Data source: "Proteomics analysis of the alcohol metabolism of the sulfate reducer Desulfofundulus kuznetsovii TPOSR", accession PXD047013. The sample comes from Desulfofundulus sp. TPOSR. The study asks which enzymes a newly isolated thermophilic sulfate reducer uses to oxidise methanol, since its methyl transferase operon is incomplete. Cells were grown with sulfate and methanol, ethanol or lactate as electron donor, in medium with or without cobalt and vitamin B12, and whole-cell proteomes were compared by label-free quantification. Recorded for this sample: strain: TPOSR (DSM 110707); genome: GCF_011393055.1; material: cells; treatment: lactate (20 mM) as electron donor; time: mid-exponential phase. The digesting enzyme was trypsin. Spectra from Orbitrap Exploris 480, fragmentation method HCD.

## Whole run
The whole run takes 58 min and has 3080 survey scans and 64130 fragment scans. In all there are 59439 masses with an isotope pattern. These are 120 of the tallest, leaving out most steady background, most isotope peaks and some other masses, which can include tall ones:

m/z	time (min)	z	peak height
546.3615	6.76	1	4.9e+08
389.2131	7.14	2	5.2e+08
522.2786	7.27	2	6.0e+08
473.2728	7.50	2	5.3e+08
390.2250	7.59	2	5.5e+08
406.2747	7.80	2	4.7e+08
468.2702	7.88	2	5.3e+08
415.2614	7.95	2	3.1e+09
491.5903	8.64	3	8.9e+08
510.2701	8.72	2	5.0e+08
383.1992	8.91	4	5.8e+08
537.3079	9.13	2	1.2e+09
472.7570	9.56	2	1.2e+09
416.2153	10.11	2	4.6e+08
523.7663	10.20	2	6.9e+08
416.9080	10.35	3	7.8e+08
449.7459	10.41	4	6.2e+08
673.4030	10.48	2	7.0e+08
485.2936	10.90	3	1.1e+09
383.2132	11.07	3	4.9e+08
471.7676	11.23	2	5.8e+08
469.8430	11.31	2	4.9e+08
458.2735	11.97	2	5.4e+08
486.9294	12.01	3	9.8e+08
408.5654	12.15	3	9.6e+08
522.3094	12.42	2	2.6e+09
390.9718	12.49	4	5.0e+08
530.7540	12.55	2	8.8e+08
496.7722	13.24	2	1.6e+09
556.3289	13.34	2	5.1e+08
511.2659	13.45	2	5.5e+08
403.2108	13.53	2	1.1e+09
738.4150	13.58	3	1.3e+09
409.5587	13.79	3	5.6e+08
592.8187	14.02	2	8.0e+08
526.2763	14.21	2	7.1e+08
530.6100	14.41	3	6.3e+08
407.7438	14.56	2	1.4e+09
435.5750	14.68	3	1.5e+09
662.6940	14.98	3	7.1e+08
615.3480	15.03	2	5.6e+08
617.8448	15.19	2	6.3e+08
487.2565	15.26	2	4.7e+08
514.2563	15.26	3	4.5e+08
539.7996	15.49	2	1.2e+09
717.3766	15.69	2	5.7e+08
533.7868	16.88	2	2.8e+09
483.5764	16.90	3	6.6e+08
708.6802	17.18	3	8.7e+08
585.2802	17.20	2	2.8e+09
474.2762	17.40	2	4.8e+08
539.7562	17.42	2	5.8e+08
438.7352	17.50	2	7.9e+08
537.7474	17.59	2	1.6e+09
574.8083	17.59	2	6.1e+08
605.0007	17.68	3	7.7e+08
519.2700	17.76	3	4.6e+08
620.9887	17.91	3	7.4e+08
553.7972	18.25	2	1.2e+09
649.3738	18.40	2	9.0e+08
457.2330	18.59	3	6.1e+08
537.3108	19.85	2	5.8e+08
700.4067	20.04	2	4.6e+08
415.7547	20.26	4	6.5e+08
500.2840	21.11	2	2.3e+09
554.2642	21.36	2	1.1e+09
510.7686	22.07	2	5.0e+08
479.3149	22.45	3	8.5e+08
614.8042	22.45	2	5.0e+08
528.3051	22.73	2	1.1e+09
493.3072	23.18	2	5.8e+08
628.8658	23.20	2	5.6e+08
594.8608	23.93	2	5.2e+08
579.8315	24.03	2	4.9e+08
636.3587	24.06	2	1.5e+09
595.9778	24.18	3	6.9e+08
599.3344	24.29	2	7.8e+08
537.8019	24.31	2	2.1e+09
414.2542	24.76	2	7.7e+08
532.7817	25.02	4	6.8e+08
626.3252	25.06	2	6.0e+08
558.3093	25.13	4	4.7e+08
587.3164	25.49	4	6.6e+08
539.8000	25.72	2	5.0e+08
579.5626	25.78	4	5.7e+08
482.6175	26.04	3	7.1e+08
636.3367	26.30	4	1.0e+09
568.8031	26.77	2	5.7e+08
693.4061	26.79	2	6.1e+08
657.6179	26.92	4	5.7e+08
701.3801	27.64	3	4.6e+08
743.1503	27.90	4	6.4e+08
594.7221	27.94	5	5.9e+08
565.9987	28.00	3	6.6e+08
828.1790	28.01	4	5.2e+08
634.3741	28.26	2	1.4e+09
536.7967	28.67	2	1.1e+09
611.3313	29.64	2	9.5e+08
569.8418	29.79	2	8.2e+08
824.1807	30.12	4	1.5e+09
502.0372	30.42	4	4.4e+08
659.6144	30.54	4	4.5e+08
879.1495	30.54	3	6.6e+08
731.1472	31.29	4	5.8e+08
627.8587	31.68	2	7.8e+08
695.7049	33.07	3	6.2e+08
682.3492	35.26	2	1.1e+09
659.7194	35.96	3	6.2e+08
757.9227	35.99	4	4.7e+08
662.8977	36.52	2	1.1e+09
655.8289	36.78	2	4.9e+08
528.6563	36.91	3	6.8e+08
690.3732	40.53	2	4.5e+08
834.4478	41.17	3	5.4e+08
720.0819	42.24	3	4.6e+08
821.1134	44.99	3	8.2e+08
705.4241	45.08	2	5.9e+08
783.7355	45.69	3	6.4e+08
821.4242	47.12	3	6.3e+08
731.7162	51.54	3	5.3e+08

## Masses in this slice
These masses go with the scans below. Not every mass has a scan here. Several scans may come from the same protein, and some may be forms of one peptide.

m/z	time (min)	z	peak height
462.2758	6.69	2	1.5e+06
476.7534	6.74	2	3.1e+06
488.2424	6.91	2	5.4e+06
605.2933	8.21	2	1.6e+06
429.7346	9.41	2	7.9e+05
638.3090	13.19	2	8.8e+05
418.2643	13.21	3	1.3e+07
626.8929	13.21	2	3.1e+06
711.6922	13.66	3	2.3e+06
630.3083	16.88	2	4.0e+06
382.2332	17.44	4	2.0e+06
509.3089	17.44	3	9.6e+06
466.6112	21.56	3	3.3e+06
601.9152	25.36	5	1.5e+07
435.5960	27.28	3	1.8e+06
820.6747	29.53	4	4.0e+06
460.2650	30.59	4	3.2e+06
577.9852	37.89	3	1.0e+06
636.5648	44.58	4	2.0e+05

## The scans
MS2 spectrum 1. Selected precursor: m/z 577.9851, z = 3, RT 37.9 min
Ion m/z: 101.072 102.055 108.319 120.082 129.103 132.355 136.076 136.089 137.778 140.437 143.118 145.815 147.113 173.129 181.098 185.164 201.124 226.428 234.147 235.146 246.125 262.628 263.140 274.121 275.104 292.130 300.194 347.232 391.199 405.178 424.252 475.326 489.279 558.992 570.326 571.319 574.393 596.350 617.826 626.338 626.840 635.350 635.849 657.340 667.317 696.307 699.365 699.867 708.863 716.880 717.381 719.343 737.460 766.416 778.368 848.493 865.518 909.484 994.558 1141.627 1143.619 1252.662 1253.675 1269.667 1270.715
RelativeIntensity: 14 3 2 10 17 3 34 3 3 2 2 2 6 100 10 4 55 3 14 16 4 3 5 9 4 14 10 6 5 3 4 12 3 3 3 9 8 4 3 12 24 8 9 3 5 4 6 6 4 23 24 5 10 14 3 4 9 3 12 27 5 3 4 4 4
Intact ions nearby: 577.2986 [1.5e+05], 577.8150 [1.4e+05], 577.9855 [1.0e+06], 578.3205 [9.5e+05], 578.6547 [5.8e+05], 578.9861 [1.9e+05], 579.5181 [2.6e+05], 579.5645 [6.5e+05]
Possible identities: {"SLVYQFEQYVKLSK": 0.99}
From: Lon protease (lon, A0A1M6FKV4, Desulfofundulus thermosubterraneus)
Ion assignments:
  173.129 a2
  201.124 b2
  136.076 immonium Y
  1141.627 y9
  717.381 y11²⁺ 13C
  626.840 y10-NH3²⁺
  716.880 y11²⁺
  129.103 y1-H2O
  235.146 int VY-CO
  766.416 y12²⁺
  292.130 int YQ
  101.072 immonium Q
  234.147 y2
  626.338 y10-H2O²⁺
  475.326 y4
  994.558 y8
  300.194 b3
  120.082 immonium F
  737.460 y6
  571.319 y9²⁺
  865.518 y7
  635.849 y10²⁺ 13C
  574.393 y5
  635.350 y10²⁺
  347.232 y3
  147.113 y1
  391.199 int VYQ
  263.140 int VY
  848.493 y7-NH3
  1253.675 y10-NH3 13C
  1252.662 y10-NH3
  405.178 int QFE
  102.055 immonium E

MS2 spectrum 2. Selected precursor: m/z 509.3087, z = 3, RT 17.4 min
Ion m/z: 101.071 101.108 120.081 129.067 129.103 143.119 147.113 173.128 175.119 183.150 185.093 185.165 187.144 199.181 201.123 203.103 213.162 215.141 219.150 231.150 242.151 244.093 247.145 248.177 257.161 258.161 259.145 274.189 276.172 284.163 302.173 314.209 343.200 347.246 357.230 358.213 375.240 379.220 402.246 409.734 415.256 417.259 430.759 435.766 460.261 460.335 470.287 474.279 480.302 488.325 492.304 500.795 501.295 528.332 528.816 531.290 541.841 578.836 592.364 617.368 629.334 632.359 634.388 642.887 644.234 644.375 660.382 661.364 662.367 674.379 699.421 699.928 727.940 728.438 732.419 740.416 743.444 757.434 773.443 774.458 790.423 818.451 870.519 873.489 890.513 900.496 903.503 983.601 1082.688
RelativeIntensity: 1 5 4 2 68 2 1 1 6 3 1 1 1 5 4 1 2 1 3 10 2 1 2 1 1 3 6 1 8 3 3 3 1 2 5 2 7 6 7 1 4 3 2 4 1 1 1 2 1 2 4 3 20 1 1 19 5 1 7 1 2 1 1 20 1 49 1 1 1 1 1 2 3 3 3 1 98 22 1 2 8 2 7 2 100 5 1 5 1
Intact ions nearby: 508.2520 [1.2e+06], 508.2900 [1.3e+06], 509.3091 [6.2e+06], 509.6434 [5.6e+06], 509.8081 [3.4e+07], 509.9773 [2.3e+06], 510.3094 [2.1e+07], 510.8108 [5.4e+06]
Possible identities: {"AGITTVILPKDNRK": 0.99}
From: Lon protease (lon, A0A1M6FKV4, Desulfofundulus thermosubterraneus)
Ion assignments:
  129.103 y1-H2O
  757.434 y6
  642.887 y11²⁺
  592.364 y10²⁺
  870.519 y7
  379.220 y6²⁺
  101.108 immonium K
  983.601 y8
  541.841 y9²⁺
  492.304 y8²⁺
  435.766 y7²⁺
  728.438 y13²⁺ 13C
  417.259 y3
  727.940 y13²⁺
  242.151 b3
  129.067 b2
  699.928 y12²⁺ 13C
  1082.688 y9
  740.416 y6-NH3
  147.113 y1
  699.421 y12²⁺
  343.200 b4
  660.382 y5
  101.071 a2
Further peaks fit a co-eluting peptide: KFVIEQVR (2+, m/z 509.81): y1 175.119, y2 274.189, b2 276.172, b3 375.240, y3 402.246, b4 488.325, y4 531.290, b5 617.368, y5 644.375, y6 743.444, y7 890.513

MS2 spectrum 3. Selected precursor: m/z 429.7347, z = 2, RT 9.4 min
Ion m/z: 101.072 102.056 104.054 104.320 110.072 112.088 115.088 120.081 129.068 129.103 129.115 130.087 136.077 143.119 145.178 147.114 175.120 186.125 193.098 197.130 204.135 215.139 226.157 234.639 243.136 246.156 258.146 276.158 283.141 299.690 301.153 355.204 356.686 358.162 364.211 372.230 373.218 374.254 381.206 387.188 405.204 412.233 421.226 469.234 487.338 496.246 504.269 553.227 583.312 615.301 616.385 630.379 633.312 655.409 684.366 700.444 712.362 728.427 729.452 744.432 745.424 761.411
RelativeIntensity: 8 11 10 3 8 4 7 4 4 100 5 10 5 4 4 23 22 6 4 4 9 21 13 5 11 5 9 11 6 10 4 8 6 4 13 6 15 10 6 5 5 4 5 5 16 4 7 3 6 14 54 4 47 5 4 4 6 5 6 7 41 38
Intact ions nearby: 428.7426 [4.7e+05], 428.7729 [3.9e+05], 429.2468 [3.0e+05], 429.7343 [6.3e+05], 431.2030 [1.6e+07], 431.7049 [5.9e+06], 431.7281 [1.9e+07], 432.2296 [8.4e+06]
Possible identities: {"PKEVEEK": 0.99}
From: Lon protease (lon, A0A1M6FKV4, Desulfofundulus thermosubterraneus)
Ion assignments:
  129.103 y1-H2O
  633.312 y5
  761.411 y6
  147.114 y1
  615.301 y5-H2O
  226.157 b2
  276.158 y2
  102.056 immonium E
  130.087 y1-NH3
  258.146 y2-H2O
  355.204 b3
  504.269 y4
  356.686 b6²⁺
  583.312 b5
  712.362 b6
  381.206 y6²⁺
  421.226 parent-NH3²⁺
  387.188 y3-H2O
  405.204 y3
  358.162 int EVE
  684.366 a6

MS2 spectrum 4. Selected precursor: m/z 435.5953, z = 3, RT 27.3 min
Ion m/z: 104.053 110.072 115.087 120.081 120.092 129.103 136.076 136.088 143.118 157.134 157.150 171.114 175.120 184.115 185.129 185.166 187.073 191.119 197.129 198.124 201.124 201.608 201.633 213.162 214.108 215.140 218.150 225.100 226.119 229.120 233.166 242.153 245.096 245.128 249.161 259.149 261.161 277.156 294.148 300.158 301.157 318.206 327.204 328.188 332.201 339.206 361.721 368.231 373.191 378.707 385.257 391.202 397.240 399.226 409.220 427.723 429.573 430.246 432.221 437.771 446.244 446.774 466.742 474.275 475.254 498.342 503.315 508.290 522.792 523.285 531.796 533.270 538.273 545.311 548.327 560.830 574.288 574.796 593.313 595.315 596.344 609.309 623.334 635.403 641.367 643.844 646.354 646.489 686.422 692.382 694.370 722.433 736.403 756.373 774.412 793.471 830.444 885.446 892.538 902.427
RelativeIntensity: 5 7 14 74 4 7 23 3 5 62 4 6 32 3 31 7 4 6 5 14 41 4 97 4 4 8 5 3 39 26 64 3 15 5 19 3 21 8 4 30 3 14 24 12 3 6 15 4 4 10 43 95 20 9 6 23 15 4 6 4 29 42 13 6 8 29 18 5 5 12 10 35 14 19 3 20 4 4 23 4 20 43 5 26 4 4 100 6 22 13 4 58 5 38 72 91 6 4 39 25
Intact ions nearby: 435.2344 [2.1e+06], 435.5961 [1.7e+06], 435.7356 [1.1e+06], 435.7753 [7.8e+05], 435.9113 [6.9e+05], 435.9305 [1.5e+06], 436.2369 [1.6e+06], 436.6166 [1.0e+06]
Possible identities: {"LADIVASHLPLR": 0.99}
From: Lon protease (lon, A0A1M6FKV4, Desulfofundulus thermosubterraneus)
Ion assignments:
  793.471 y7
  157.134 a2
  722.433 y6
  385.257 y3
  446.774 y8²⁺
  892.538 y8
  175.120 y1
  185.129 b2
  300.158 b3
  498.342 y4
  635.403 y5
  560.830 y10²⁺
  596.344 y11²⁺
  397.240 y7²⁺
  503.315 y9²⁺
  361.721 y6²⁺
  318.206 y5²⁺
  328.188 int DIV
  399.226 int ADIV
  110.072 immonium H
  409.220 int ASHL
  368.231 y3-NH3
  437.771 y8-H2O²⁺

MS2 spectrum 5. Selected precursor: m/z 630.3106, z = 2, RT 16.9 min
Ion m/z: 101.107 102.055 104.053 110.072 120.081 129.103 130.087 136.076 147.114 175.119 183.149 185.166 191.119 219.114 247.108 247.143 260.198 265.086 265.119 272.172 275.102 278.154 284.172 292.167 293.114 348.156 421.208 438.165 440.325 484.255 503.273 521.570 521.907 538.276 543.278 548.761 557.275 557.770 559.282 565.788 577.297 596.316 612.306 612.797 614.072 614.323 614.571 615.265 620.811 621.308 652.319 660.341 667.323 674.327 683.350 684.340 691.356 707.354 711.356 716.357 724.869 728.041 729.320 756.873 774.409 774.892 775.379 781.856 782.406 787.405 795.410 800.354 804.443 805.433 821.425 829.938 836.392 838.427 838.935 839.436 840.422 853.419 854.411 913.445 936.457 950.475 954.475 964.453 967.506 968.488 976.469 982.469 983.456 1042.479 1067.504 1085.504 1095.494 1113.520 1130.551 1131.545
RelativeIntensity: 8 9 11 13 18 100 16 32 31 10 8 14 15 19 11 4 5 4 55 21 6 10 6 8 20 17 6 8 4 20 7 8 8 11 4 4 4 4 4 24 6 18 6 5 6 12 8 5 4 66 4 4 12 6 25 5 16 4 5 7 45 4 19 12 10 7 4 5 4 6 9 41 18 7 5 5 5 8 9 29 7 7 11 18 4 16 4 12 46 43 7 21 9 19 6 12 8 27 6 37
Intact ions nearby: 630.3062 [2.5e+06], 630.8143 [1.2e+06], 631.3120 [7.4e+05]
Possible identities: {"EYYLREQMK": 0.99}
From: Lon protease (lon, A0A1M6FKV4, Desulfofundulus thermosubterraneus)
Ion assignments:
  129.103 y1-H2O
  621.308 parent-H2O²⁺
  265.119 a2
  967.506 y7
  136.076 immonium Y
  147.114 y1
  1113.520 b8
  565.788 y8²⁺
  982.469 b7
  293.114 b2
  484.255 y7²⁺
  804.443 y6
  130.087 y1-NH3
  691.356 y5
  950.475 y7-NH3
  964.453 b7-H2O
  104.053 immonium M
  854.411 b6
  278.154 y2
  102.055 a1
  101.107 immonium K
  1095.494 b8-H2O
  438.165 b3-H2O
  674.327 y5-NH3
  275.102 b2-H2O
  836.392 b6-H2O
  707.354 b5-H2O
  954.475 a7
  557.275 y8-NH3²⁺

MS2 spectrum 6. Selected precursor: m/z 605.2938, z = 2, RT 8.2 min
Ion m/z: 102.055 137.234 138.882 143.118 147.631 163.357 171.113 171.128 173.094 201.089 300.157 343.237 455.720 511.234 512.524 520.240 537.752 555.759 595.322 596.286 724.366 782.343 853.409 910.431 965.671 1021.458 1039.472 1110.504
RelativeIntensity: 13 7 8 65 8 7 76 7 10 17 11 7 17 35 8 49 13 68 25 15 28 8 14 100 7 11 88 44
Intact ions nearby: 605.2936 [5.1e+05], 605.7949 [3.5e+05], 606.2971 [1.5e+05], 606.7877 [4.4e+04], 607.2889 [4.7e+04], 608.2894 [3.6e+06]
Possible identities: {"VAEGEEYREK": 0.99}
From: Lon protease (lon, A0A1M6FKV4, Desulfofundulus thermosubterraneus)
Ion assignments:
  910.431 y7
  1039.472 y8
  171.113 b2
  555.759 y9²⁺
  143.118 a2
  520.240 y8²⁺
  1110.504 y9
  511.234 y8-H2O²⁺
  724.366 y5
  595.322 y4
  201.089 int AE
  455.720 y7²⁺
  596.286 parent-H2O²⁺
  853.409 y6
  102.055 immonium E
  300.157 b3
  1021.458 y8-H2O
  173.094 int AE-CO

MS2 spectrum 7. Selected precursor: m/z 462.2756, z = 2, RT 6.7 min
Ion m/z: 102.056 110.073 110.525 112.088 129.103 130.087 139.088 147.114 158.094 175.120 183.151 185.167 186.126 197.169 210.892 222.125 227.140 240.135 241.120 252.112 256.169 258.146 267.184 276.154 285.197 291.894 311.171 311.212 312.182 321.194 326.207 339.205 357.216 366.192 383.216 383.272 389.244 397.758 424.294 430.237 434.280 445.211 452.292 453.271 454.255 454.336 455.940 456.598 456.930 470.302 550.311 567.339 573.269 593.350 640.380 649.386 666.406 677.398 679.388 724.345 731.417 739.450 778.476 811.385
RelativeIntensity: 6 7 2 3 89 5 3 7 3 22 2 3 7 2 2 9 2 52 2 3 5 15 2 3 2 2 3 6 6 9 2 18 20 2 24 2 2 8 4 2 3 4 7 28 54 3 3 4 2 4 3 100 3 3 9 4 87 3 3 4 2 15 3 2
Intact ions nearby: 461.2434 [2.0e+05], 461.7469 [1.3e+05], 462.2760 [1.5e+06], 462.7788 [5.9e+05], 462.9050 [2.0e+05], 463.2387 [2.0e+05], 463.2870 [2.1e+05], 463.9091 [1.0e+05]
Possible identities: {"EKVLAAHR": 0.99}
From: Lon protease (lon, A0A1M6FKV4, Desulfofundulus thermosubterraneus)
Ion assignments:
  567.339 y5
  666.406 y6
  454.255 y4
  240.135 b2-H2O
  453.271 parent-H2O²⁺
  383.216 y3
  175.120 y1
  357.216 b3
  339.205 b3-H2O
  258.146 b2
  397.758 y7²⁺
  110.073 immonium H
  452.292 b4-H2O
  312.182 y2
  102.056 a1
  256.169 int LAA
  649.386 y6-NH3
  470.302 b4
  158.094 y1-NH3
  112.088 immonium R-NH3
  550.311 y5-NH3
  731.417 b7-H2O
  366.192 y3-NH3
  389.244 y7-NH3²⁺
  227.140 b4-NH3²⁺
  241.120 b2-NH3

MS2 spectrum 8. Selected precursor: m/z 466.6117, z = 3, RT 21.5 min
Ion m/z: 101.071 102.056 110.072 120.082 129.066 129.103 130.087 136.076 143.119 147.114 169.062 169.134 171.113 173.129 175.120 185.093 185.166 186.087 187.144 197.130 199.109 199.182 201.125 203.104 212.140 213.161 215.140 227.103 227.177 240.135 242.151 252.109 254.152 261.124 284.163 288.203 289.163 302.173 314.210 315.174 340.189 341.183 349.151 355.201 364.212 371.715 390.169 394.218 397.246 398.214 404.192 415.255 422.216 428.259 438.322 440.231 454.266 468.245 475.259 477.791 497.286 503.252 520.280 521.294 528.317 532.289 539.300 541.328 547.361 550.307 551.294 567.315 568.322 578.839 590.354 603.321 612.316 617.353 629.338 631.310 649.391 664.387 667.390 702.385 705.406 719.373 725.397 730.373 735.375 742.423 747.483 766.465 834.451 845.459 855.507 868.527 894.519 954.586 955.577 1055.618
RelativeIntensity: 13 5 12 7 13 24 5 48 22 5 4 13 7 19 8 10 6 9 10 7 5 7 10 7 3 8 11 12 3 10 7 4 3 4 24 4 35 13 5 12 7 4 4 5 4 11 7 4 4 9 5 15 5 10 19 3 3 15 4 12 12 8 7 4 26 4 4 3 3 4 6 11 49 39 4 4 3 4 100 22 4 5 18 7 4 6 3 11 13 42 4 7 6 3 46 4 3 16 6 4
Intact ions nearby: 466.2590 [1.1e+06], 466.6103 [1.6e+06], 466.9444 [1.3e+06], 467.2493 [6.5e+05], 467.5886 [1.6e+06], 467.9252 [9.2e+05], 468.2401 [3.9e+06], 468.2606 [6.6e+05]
Relative to scan 2, the neutral mass is about 128.09 Da lighter. Recurring here: scan 2's b2 and b3. Shifted by that mass, divided by the ion's charge: that scan's y3 to 289.163 (y2 here), y5 to 532.289 (y4 here), y6 to 629.338 (y5 here), y6²⁺ to 315.174 (y5²⁺ here), y7 to 742.423 (y6 here).
Possible identities: {"AGITTVILPKDNR": 0.99}
From: Lon protease (lon, A0A1M6FKV4, Desulfofundulus thermosubterraneus)
Ion assignments:
  629.338 y5
  855.507 y7
  742.423 y6
  578.839 y10²⁺
  289.163 y2
  528.317 y9²⁺
  284.163 int TTV-H2O
  954.586 y8
  415.255 int ITTV
  101.071 a2
  302.173 int TTV
  129.066 b2
  315.174 y5²⁺
  477.791 y8²⁺
  371.715 y6²⁺
  428.259 y7²⁺
  175.120 y1
  242.151 b3
  314.210 int TVI
  404.192 y3
  1055.618 y9
  341.183 int PKD
  532.289 y4
  725.397 y6-NH3
  454.266 int LPKD
  612.316 y5-NH3
Further peaks fit a co-eluting peptide: YPEIQVVAVNHK (3+, m/z 466.26): y1 147.114, b2 261.124, b3 390.169, y3 398.214, y4 497.286, b4 503.252, y5 568.322, b5 631.310, y6 667.390, y7 766.465, y8 894.519

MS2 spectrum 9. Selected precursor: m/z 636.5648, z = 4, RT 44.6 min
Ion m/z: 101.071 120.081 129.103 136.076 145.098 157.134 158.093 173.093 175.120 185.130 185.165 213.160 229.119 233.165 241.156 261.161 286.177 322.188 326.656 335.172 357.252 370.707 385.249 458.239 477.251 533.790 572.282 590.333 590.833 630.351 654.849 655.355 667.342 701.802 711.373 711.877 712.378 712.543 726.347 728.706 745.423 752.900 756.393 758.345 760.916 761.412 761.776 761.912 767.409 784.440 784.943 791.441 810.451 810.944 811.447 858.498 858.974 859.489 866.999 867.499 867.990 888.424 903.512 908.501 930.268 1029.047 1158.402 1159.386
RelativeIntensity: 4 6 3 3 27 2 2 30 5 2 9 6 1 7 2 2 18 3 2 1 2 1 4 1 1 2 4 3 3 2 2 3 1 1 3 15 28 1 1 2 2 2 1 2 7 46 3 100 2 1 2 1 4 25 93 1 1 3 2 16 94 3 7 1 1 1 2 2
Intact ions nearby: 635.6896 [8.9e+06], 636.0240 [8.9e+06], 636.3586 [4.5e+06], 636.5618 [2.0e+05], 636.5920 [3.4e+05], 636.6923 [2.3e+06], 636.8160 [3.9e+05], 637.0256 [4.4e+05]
Possible identities: {"NAGSKNPVFLLDEIDKMSM(ox)DFR": 0.45, "NAGSKNPVFLLDEIDKM(ox)SMDFR": 0.40}
The doubt is over which residue is modified.
From: Lon protease (lon, A0A1M6FKV4, Desulfofundulus thermosubterraneus)
Ion assignments (first sequence):
  120.081 immonium F
  175.120 y1
  572.282 b6
  322.188 y2
  888.424 y14²⁺
  158.093 a2
  758.345 y12²⁺
  326.656 b7-NH3²⁺
  335.172 b7²⁺
  726.347 y12-CH4SO²⁺
  701.802 y11²⁺
  458.239 b5

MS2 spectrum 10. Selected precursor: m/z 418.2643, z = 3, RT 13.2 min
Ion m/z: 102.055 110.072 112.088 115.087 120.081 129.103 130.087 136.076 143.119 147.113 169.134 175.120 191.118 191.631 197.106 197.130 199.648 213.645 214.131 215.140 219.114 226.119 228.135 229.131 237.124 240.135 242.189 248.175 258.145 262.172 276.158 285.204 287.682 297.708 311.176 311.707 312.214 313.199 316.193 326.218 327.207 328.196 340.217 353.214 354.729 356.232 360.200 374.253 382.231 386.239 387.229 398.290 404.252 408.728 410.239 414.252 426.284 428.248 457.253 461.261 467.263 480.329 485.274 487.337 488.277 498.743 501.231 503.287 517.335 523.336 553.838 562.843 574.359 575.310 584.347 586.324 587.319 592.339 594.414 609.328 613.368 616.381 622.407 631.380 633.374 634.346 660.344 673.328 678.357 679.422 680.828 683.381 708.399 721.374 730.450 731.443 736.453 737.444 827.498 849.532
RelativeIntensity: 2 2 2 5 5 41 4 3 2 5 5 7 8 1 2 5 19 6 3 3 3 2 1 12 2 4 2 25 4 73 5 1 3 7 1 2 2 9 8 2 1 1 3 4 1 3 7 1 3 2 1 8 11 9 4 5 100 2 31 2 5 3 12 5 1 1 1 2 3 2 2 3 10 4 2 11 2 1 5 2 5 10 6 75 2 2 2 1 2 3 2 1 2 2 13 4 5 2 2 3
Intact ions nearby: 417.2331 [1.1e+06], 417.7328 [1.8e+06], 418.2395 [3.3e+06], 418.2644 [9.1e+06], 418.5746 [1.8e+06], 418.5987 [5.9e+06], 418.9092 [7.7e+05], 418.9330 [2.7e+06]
Possible identities: {"GRVLPVGGIKEK": 0.99}
From: Lon protease (lon, A0A1M6FKV4, Desulfofundulus thermosubterraneus)
Ion assignments:
  426.284 b4
  631.380 y6
  262.172 b5²⁺
  129.103 y1-H2O
  730.450 y7
  404.252 y3
  574.359 y5
  313.199 b3
  316.193 y6²⁺
  398.290 a4
  213.645 b4²⁺
  622.407 b6
  414.252 y8²⁺
  594.414 a6
  147.113 y1
  736.453 b8
  169.134 int PV-CO
  197.130 int PV
  276.158 y2
  613.368 y6-H2O
  130.087 y1-NH3
  258.145 y2-H2O
  356.232 int GGIK
  517.335 y4
  679.422 b7
  214.131 b2
  849.532 b9
  287.682 y5²⁺
  340.217 b7²⁺
  827.498 y8
  553.838 b11²⁺
  523.336 b5
  242.189 int IK
  112.088 immonium R-NH3
  311.707 b6²⁺
  386.239 y3-H2O
  428.248 int GIKE
  102.055 immonium E
  197.106 b2-NH3
  387.229 y3-NH3
  228.135 int GGI
  285.204 a3

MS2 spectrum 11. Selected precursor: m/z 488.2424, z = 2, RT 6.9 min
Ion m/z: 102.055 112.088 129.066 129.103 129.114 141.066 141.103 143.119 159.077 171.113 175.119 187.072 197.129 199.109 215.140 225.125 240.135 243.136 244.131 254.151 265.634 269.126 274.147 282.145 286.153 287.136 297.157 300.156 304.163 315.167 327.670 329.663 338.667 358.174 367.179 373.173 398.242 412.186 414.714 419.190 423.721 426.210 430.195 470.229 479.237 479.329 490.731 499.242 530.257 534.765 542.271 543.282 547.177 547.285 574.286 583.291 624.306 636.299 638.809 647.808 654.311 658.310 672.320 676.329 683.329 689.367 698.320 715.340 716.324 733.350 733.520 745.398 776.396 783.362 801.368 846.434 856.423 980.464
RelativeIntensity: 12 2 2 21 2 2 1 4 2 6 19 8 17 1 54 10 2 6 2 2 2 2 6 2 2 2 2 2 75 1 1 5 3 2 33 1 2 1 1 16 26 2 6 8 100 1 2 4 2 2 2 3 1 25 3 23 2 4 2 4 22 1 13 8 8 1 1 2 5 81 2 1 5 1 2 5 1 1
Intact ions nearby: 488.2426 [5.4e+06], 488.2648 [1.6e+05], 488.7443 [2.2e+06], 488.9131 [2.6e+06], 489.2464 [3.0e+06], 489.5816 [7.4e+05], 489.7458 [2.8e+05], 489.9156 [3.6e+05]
Possible identities: {"ELGEKDER": 0.99}
From: Lon protease (lon, A0A1M6FKV4, Desulfofundulus thermosubterraneus)
Ion assignments:
  479.237 parent-H2O²⁺
  733.350 y6
  304.163 y2
  215.140 a2
  367.179 y6²⁺
  423.721 y7²⁺
  547.285 y4
  654.311 b6-H2O
  175.119 y1
  419.190 y3
  672.320 b6
  102.055 a1
  225.125 b2-H2O
  676.329 y5
  187.072 int GE
  274.147 y4²⁺
  243.136 b2
  171.113 int LG
  430.195 int GEKD
  846.434 y7
  329.663 y5-H2O²⁺
  716.324 y6-NH3
  143.119 int LG-CO
  338.667 y5²⁺
  300.156 b3
  112.088 immonium R-NH3
  159.077 int GE-CO
  286.153 y2-H2O
  715.340 y6-H2O
  244.131 int KD
  287.136 y2-NH3
  265.634 y4-NH3²⁺
  358.174 y6-H2O²⁺
  297.157 int GEK-H2O
  801.368 b7
  282.145 b3-H2O
  530.257 y4-NH3
  129.114 immonium R
  373.173 int EKD
  783.362 b7-H2O
  315.167 int GEK
  414.714 y7-H2O²⁺

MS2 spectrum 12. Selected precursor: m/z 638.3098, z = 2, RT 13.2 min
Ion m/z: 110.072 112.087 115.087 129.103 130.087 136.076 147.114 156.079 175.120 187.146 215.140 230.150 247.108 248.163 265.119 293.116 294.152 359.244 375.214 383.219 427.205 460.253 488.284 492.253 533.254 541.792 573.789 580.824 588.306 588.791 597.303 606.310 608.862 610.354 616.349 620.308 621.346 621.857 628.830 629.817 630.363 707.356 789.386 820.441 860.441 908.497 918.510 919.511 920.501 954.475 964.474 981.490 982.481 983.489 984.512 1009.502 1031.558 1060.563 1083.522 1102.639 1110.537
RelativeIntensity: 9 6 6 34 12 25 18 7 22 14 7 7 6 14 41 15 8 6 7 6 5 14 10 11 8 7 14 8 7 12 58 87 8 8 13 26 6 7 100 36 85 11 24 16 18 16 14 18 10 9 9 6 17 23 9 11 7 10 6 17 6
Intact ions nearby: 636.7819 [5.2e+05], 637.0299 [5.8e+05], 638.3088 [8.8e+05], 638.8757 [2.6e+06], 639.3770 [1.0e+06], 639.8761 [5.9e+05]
Compared with scan 5, this peptide measures about 16.00 Da heavier. Shared peaks include scan 5's b2 and y1. Shifted by that mass, divided by the ion's charge: that scan's y2 to 294.152, y5 to 707.356, y6 to 820.441, y7²⁺ to 492.253, y8²⁺ to 573.789.
Possible identities: {"EYYLREQM(ox)K": 0.99}
From: Lon protease (lon, A0A1M6FKV4, Desulfofundulus thermosubterraneus)
Ion assignments:
  606.310 parent-CH4SO²⁺
  265.119 a2
  129.103 y1-H2O
  136.076 immonium Y
  919.511 y7-CH4SO
  147.114 y1
  820.441 y6
  293.116 b2
  573.789 y8²⁺
  130.087 y1-NH3
  492.253 y7²⁺
  707.356 y5
  294.152 y2
  230.150 y2-CH4SO
  541.792 y8-CH4SO²⁺
  112.087 immonium R-NH3
Further peaks fit a co-eluting peptide: VLRYKEELAR (2+, m/z 638.88): y1 175.120, y3 359.244, y4 488.284, b7 918.510, b9 1102.639

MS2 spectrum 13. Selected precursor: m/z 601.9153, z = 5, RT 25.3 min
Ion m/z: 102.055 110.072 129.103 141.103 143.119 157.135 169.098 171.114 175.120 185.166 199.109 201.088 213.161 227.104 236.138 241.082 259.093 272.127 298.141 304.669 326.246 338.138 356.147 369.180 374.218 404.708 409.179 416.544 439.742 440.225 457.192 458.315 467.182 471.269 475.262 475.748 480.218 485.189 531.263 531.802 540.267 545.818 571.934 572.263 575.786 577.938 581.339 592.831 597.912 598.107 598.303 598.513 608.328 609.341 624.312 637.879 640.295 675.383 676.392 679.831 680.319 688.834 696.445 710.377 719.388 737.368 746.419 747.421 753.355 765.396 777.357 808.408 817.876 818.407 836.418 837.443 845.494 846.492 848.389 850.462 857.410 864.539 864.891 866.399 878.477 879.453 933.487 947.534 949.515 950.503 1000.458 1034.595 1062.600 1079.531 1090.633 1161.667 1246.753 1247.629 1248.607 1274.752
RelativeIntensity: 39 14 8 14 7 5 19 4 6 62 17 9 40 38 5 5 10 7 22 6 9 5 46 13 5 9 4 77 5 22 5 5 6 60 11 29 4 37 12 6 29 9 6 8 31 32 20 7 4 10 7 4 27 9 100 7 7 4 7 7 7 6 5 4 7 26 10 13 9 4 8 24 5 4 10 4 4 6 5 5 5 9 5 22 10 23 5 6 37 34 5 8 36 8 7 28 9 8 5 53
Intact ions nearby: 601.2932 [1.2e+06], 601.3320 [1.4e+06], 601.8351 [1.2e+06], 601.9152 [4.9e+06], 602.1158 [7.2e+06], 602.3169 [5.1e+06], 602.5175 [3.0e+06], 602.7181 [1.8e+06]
Possible identities: {"LVLVDRPAPEALPEEEPAEAAAEHPAGAR": 0.75}
Ion assignments:
  624.312 y13²⁺
  416.544 y13³⁺
  185.166 a2
  471.269 y5
  1274.752 b12
  356.147 int PEE
  213.161 b2
  102.055 immonium E
  227.104 int PE
  485.189 int PEEE
  577.938 y17³⁺
  575.786 y12²⁺
  540.267 y11²⁺
  475.748 y10²⁺
  1161.667 b11
  608.328 y6
  737.368 y7
  808.408 y8
  879.453 y9
  298.141 int APE
  440.225 y9²⁺
  866.399 y17²⁺
  581.339 b11²⁺
  169.098 int PA
  199.109 int PE-CO
  141.103 int PA-CO
  110.072 immonium H
  369.180 int APEA
  531.263 y11-H2O²⁺
  259.093 int EE
  1246.753 a12
  545.818 b10²⁺
  864.539 b8
  201.088 int EA
  326.246 b3
  404.708 y8²⁺
  753.355 y15²⁺
  1247.629 y13
  1079.531 y11
  1090.633 b10
  272.127 int AEA
  637.879 b12²⁺
  679.831 y14-H2O²⁺
  680.319 y14-NH3²⁺
  175.120 y1
  304.669 y6²⁺
  688.834 y14²⁺
  241.082 int EE-H2O
  338.138 int PEE-H2O
  236.138 y5²⁺
  817.876 y16²⁺
  374.218 y4
  696.445 b6
  598.513 parent-NH3⁵⁺

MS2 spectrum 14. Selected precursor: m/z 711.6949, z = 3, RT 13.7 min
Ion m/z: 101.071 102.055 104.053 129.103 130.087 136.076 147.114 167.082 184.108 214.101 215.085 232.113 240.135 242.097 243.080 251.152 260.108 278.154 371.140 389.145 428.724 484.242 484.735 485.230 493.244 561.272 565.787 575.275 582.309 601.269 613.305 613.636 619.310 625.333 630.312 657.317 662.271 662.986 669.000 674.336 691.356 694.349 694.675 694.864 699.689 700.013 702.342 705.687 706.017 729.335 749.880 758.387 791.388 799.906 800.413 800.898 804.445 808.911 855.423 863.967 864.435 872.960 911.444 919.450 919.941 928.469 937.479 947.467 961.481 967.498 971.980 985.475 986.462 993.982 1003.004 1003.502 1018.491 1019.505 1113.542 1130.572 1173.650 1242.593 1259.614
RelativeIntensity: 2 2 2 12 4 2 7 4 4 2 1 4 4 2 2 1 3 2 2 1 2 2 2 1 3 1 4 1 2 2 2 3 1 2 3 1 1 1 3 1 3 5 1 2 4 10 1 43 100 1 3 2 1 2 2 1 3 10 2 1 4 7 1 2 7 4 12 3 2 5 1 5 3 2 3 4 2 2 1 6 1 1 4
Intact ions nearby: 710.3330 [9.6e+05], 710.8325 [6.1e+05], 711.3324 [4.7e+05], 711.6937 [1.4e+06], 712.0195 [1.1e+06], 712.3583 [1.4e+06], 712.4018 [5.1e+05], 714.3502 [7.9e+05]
Relative to scan 5, the neutral mass is about 873.46 Da heavier. Shared peaks include scan 5's y1, y2, y5, y6, y7 and y8²⁺.
Possible identities: {"QMEKTQKEYYLREQMK": 0.90}
From: Lon protease (lon, A0A1M6FKV4, Desulfofundulus thermosubterraneus)
Ion assignments:
  706.017 parent-NH3³⁺
  705.687 parent-H2O³⁺
  937.479 y14²⁺
  129.103 y1-H2O
  808.911 y12²⁺
  919.941 b14-NH3²⁺
  147.114 y1
  872.960 y13²⁺
  1130.572 y8
  967.498 y7
  985.475 b8-H2O
  694.349 y10²⁺
  864.435 b13²⁺
  1003.502 b8
  928.469 b14²⁺
  232.113 a2
  565.787 y8²⁺
  1259.614 y9
  130.087 y1-NH3
  804.445 y6
  691.356 y5
  630.312 y9²⁺
  749.880 y11-NH3²⁺
  1003.004 y15²⁺
  493.244 b8-H2O²⁺
  986.462 b8-NH3
  260.108 b2
  669.000 y15³⁺
  278.154 y2
  919.450 b14-H2O²⁺
  242.097 b2-H2O
  582.309 y13³⁺
  758.387 y11²⁺
  993.982 b15²⁺
  855.423 b13-H2O²⁺
  601.269 b5-NH3
  428.724 b7-H2O²⁺
  101.071 a1
  371.140 b3-H2O
  800.413 b12²⁺ 13C
  104.053 immonium M
  136.076 immonium Y
  102.055 immonium E
  799.906 b12²⁺
  243.080 b2-NH3
  575.275 b9-NH3²⁺
  863.967 y13-H2O²⁺
  674.336 y5-NH3
  1242.593 y9-NH3
  729.335 b6-NH3
  389.145 b3
  791.388 b12-NH3²⁺
  1113.542 y8-NH3

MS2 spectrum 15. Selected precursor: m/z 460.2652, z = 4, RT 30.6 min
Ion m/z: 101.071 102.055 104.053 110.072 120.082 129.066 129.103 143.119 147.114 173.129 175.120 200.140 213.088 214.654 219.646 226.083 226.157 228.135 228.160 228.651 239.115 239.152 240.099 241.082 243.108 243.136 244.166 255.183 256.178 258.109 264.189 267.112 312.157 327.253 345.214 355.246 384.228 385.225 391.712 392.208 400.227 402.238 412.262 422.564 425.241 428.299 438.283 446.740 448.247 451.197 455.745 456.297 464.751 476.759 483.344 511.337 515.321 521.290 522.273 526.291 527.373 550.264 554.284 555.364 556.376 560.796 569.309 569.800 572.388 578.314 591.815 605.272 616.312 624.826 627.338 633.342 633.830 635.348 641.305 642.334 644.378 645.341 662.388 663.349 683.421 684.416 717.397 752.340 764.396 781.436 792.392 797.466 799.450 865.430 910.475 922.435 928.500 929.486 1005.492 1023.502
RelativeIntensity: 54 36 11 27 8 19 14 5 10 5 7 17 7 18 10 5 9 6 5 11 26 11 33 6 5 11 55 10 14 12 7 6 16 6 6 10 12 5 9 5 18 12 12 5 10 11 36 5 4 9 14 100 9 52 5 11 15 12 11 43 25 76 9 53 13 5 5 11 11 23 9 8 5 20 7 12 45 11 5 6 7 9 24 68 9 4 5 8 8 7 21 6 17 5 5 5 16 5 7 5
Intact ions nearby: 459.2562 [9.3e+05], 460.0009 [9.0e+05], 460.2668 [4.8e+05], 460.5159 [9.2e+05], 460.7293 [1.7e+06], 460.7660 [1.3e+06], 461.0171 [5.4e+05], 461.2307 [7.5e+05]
Possible identities: {"VRVTVQNLEHFLGTPK": 0.99}
From: Lon protease (lon, A0A1M6FKV4, Desulfofundulus thermosubterraneus)
Ion assignments:
  456.297 b4
  244.166 y2
  101.071 immonium Q
  555.364 b5
  633.830 y11-NH3²⁺
  438.283 b4-H2O
  102.055 immonium E
  110.072 immonium H
  239.115 int EH-CO
  662.388 y6
  578.314 y10²⁺
  400.227 y7²⁺
  799.450 y7
  200.140 int VQ-CO
  928.500 y8
  515.321 y5
  455.745 y8-H2O²⁺
  129.103 y1-H2O
  256.178 b2
  521.290 y9²⁺
  402.238 y4
  633.342 y11-H2O²⁺
  384.228 y4-H2O
  569.800 y10-NH3²⁺
  228.651 b4²⁺
  239.152 b2-NH3
  243.136 int LE
  428.299 a4
  219.646 b4-H2O²⁺
  147.114 y1
  355.246 b3
  683.421 b6
  464.751 y8²⁺
  226.157 y2-H2O
  391.712 y7-NH3²⁺
  120.082 immonium F
  644.378 y6-H2O
  781.436 y7-H2O
  267.112 int EH
  228.135 int VQ
  642.334 y11²⁺
  797.466 b7
  345.214 y3
  327.253 a3
  569.309 y10-H2O²⁺
  910.475 y8-H2O
  243.108 int QN

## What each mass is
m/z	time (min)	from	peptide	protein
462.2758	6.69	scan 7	EKVLAAHR	lon
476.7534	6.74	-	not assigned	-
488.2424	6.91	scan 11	ELGEKDER	lon
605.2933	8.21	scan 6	VAEGEEYREK	lon
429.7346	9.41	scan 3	PKEVEEK	lon
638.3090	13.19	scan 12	EYYLREQM(ox)K	lon
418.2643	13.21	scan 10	GRVLPVGGIKEK	lon
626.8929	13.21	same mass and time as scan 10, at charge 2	GRVLPVGGIKEK	lon
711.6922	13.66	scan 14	QMEKTQKEYYLREQMK	lon
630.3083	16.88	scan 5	EYYLREQMK	lon
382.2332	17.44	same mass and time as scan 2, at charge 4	AGITTVILPKDNRK	lon
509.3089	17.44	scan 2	AGITTVILPKDNRK	lon
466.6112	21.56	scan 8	AGITTVILPKDNR	lon
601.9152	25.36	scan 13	LVLVDRPAPEALPEEEPAEAAAEHPAGAR (uncertain)	-
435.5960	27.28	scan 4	LADIVASHLPLR	lon
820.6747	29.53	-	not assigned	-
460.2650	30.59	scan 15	VRVTVQNLEHFLGTPK	lon
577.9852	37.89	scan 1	SLVYQFEQYVKLSK	lon
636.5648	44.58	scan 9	NAGSKNPVFLLDEIDKMSM(ox)DFR (site uncertain)	lon

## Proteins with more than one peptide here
- Scans 1, 2, 3, 4, 5, 6, 7, 8, 9, 10, 11, 12, 14 and 15: 13 peptides of Lon protease (lon, A0A1M6FKV4, Desulfofundulus thermosubterraneus). These scans cover residues 130-143, 162-173, 217-232, 237-254, 261-267, 409-430, 565-580 and 708-739 of its 811 residues.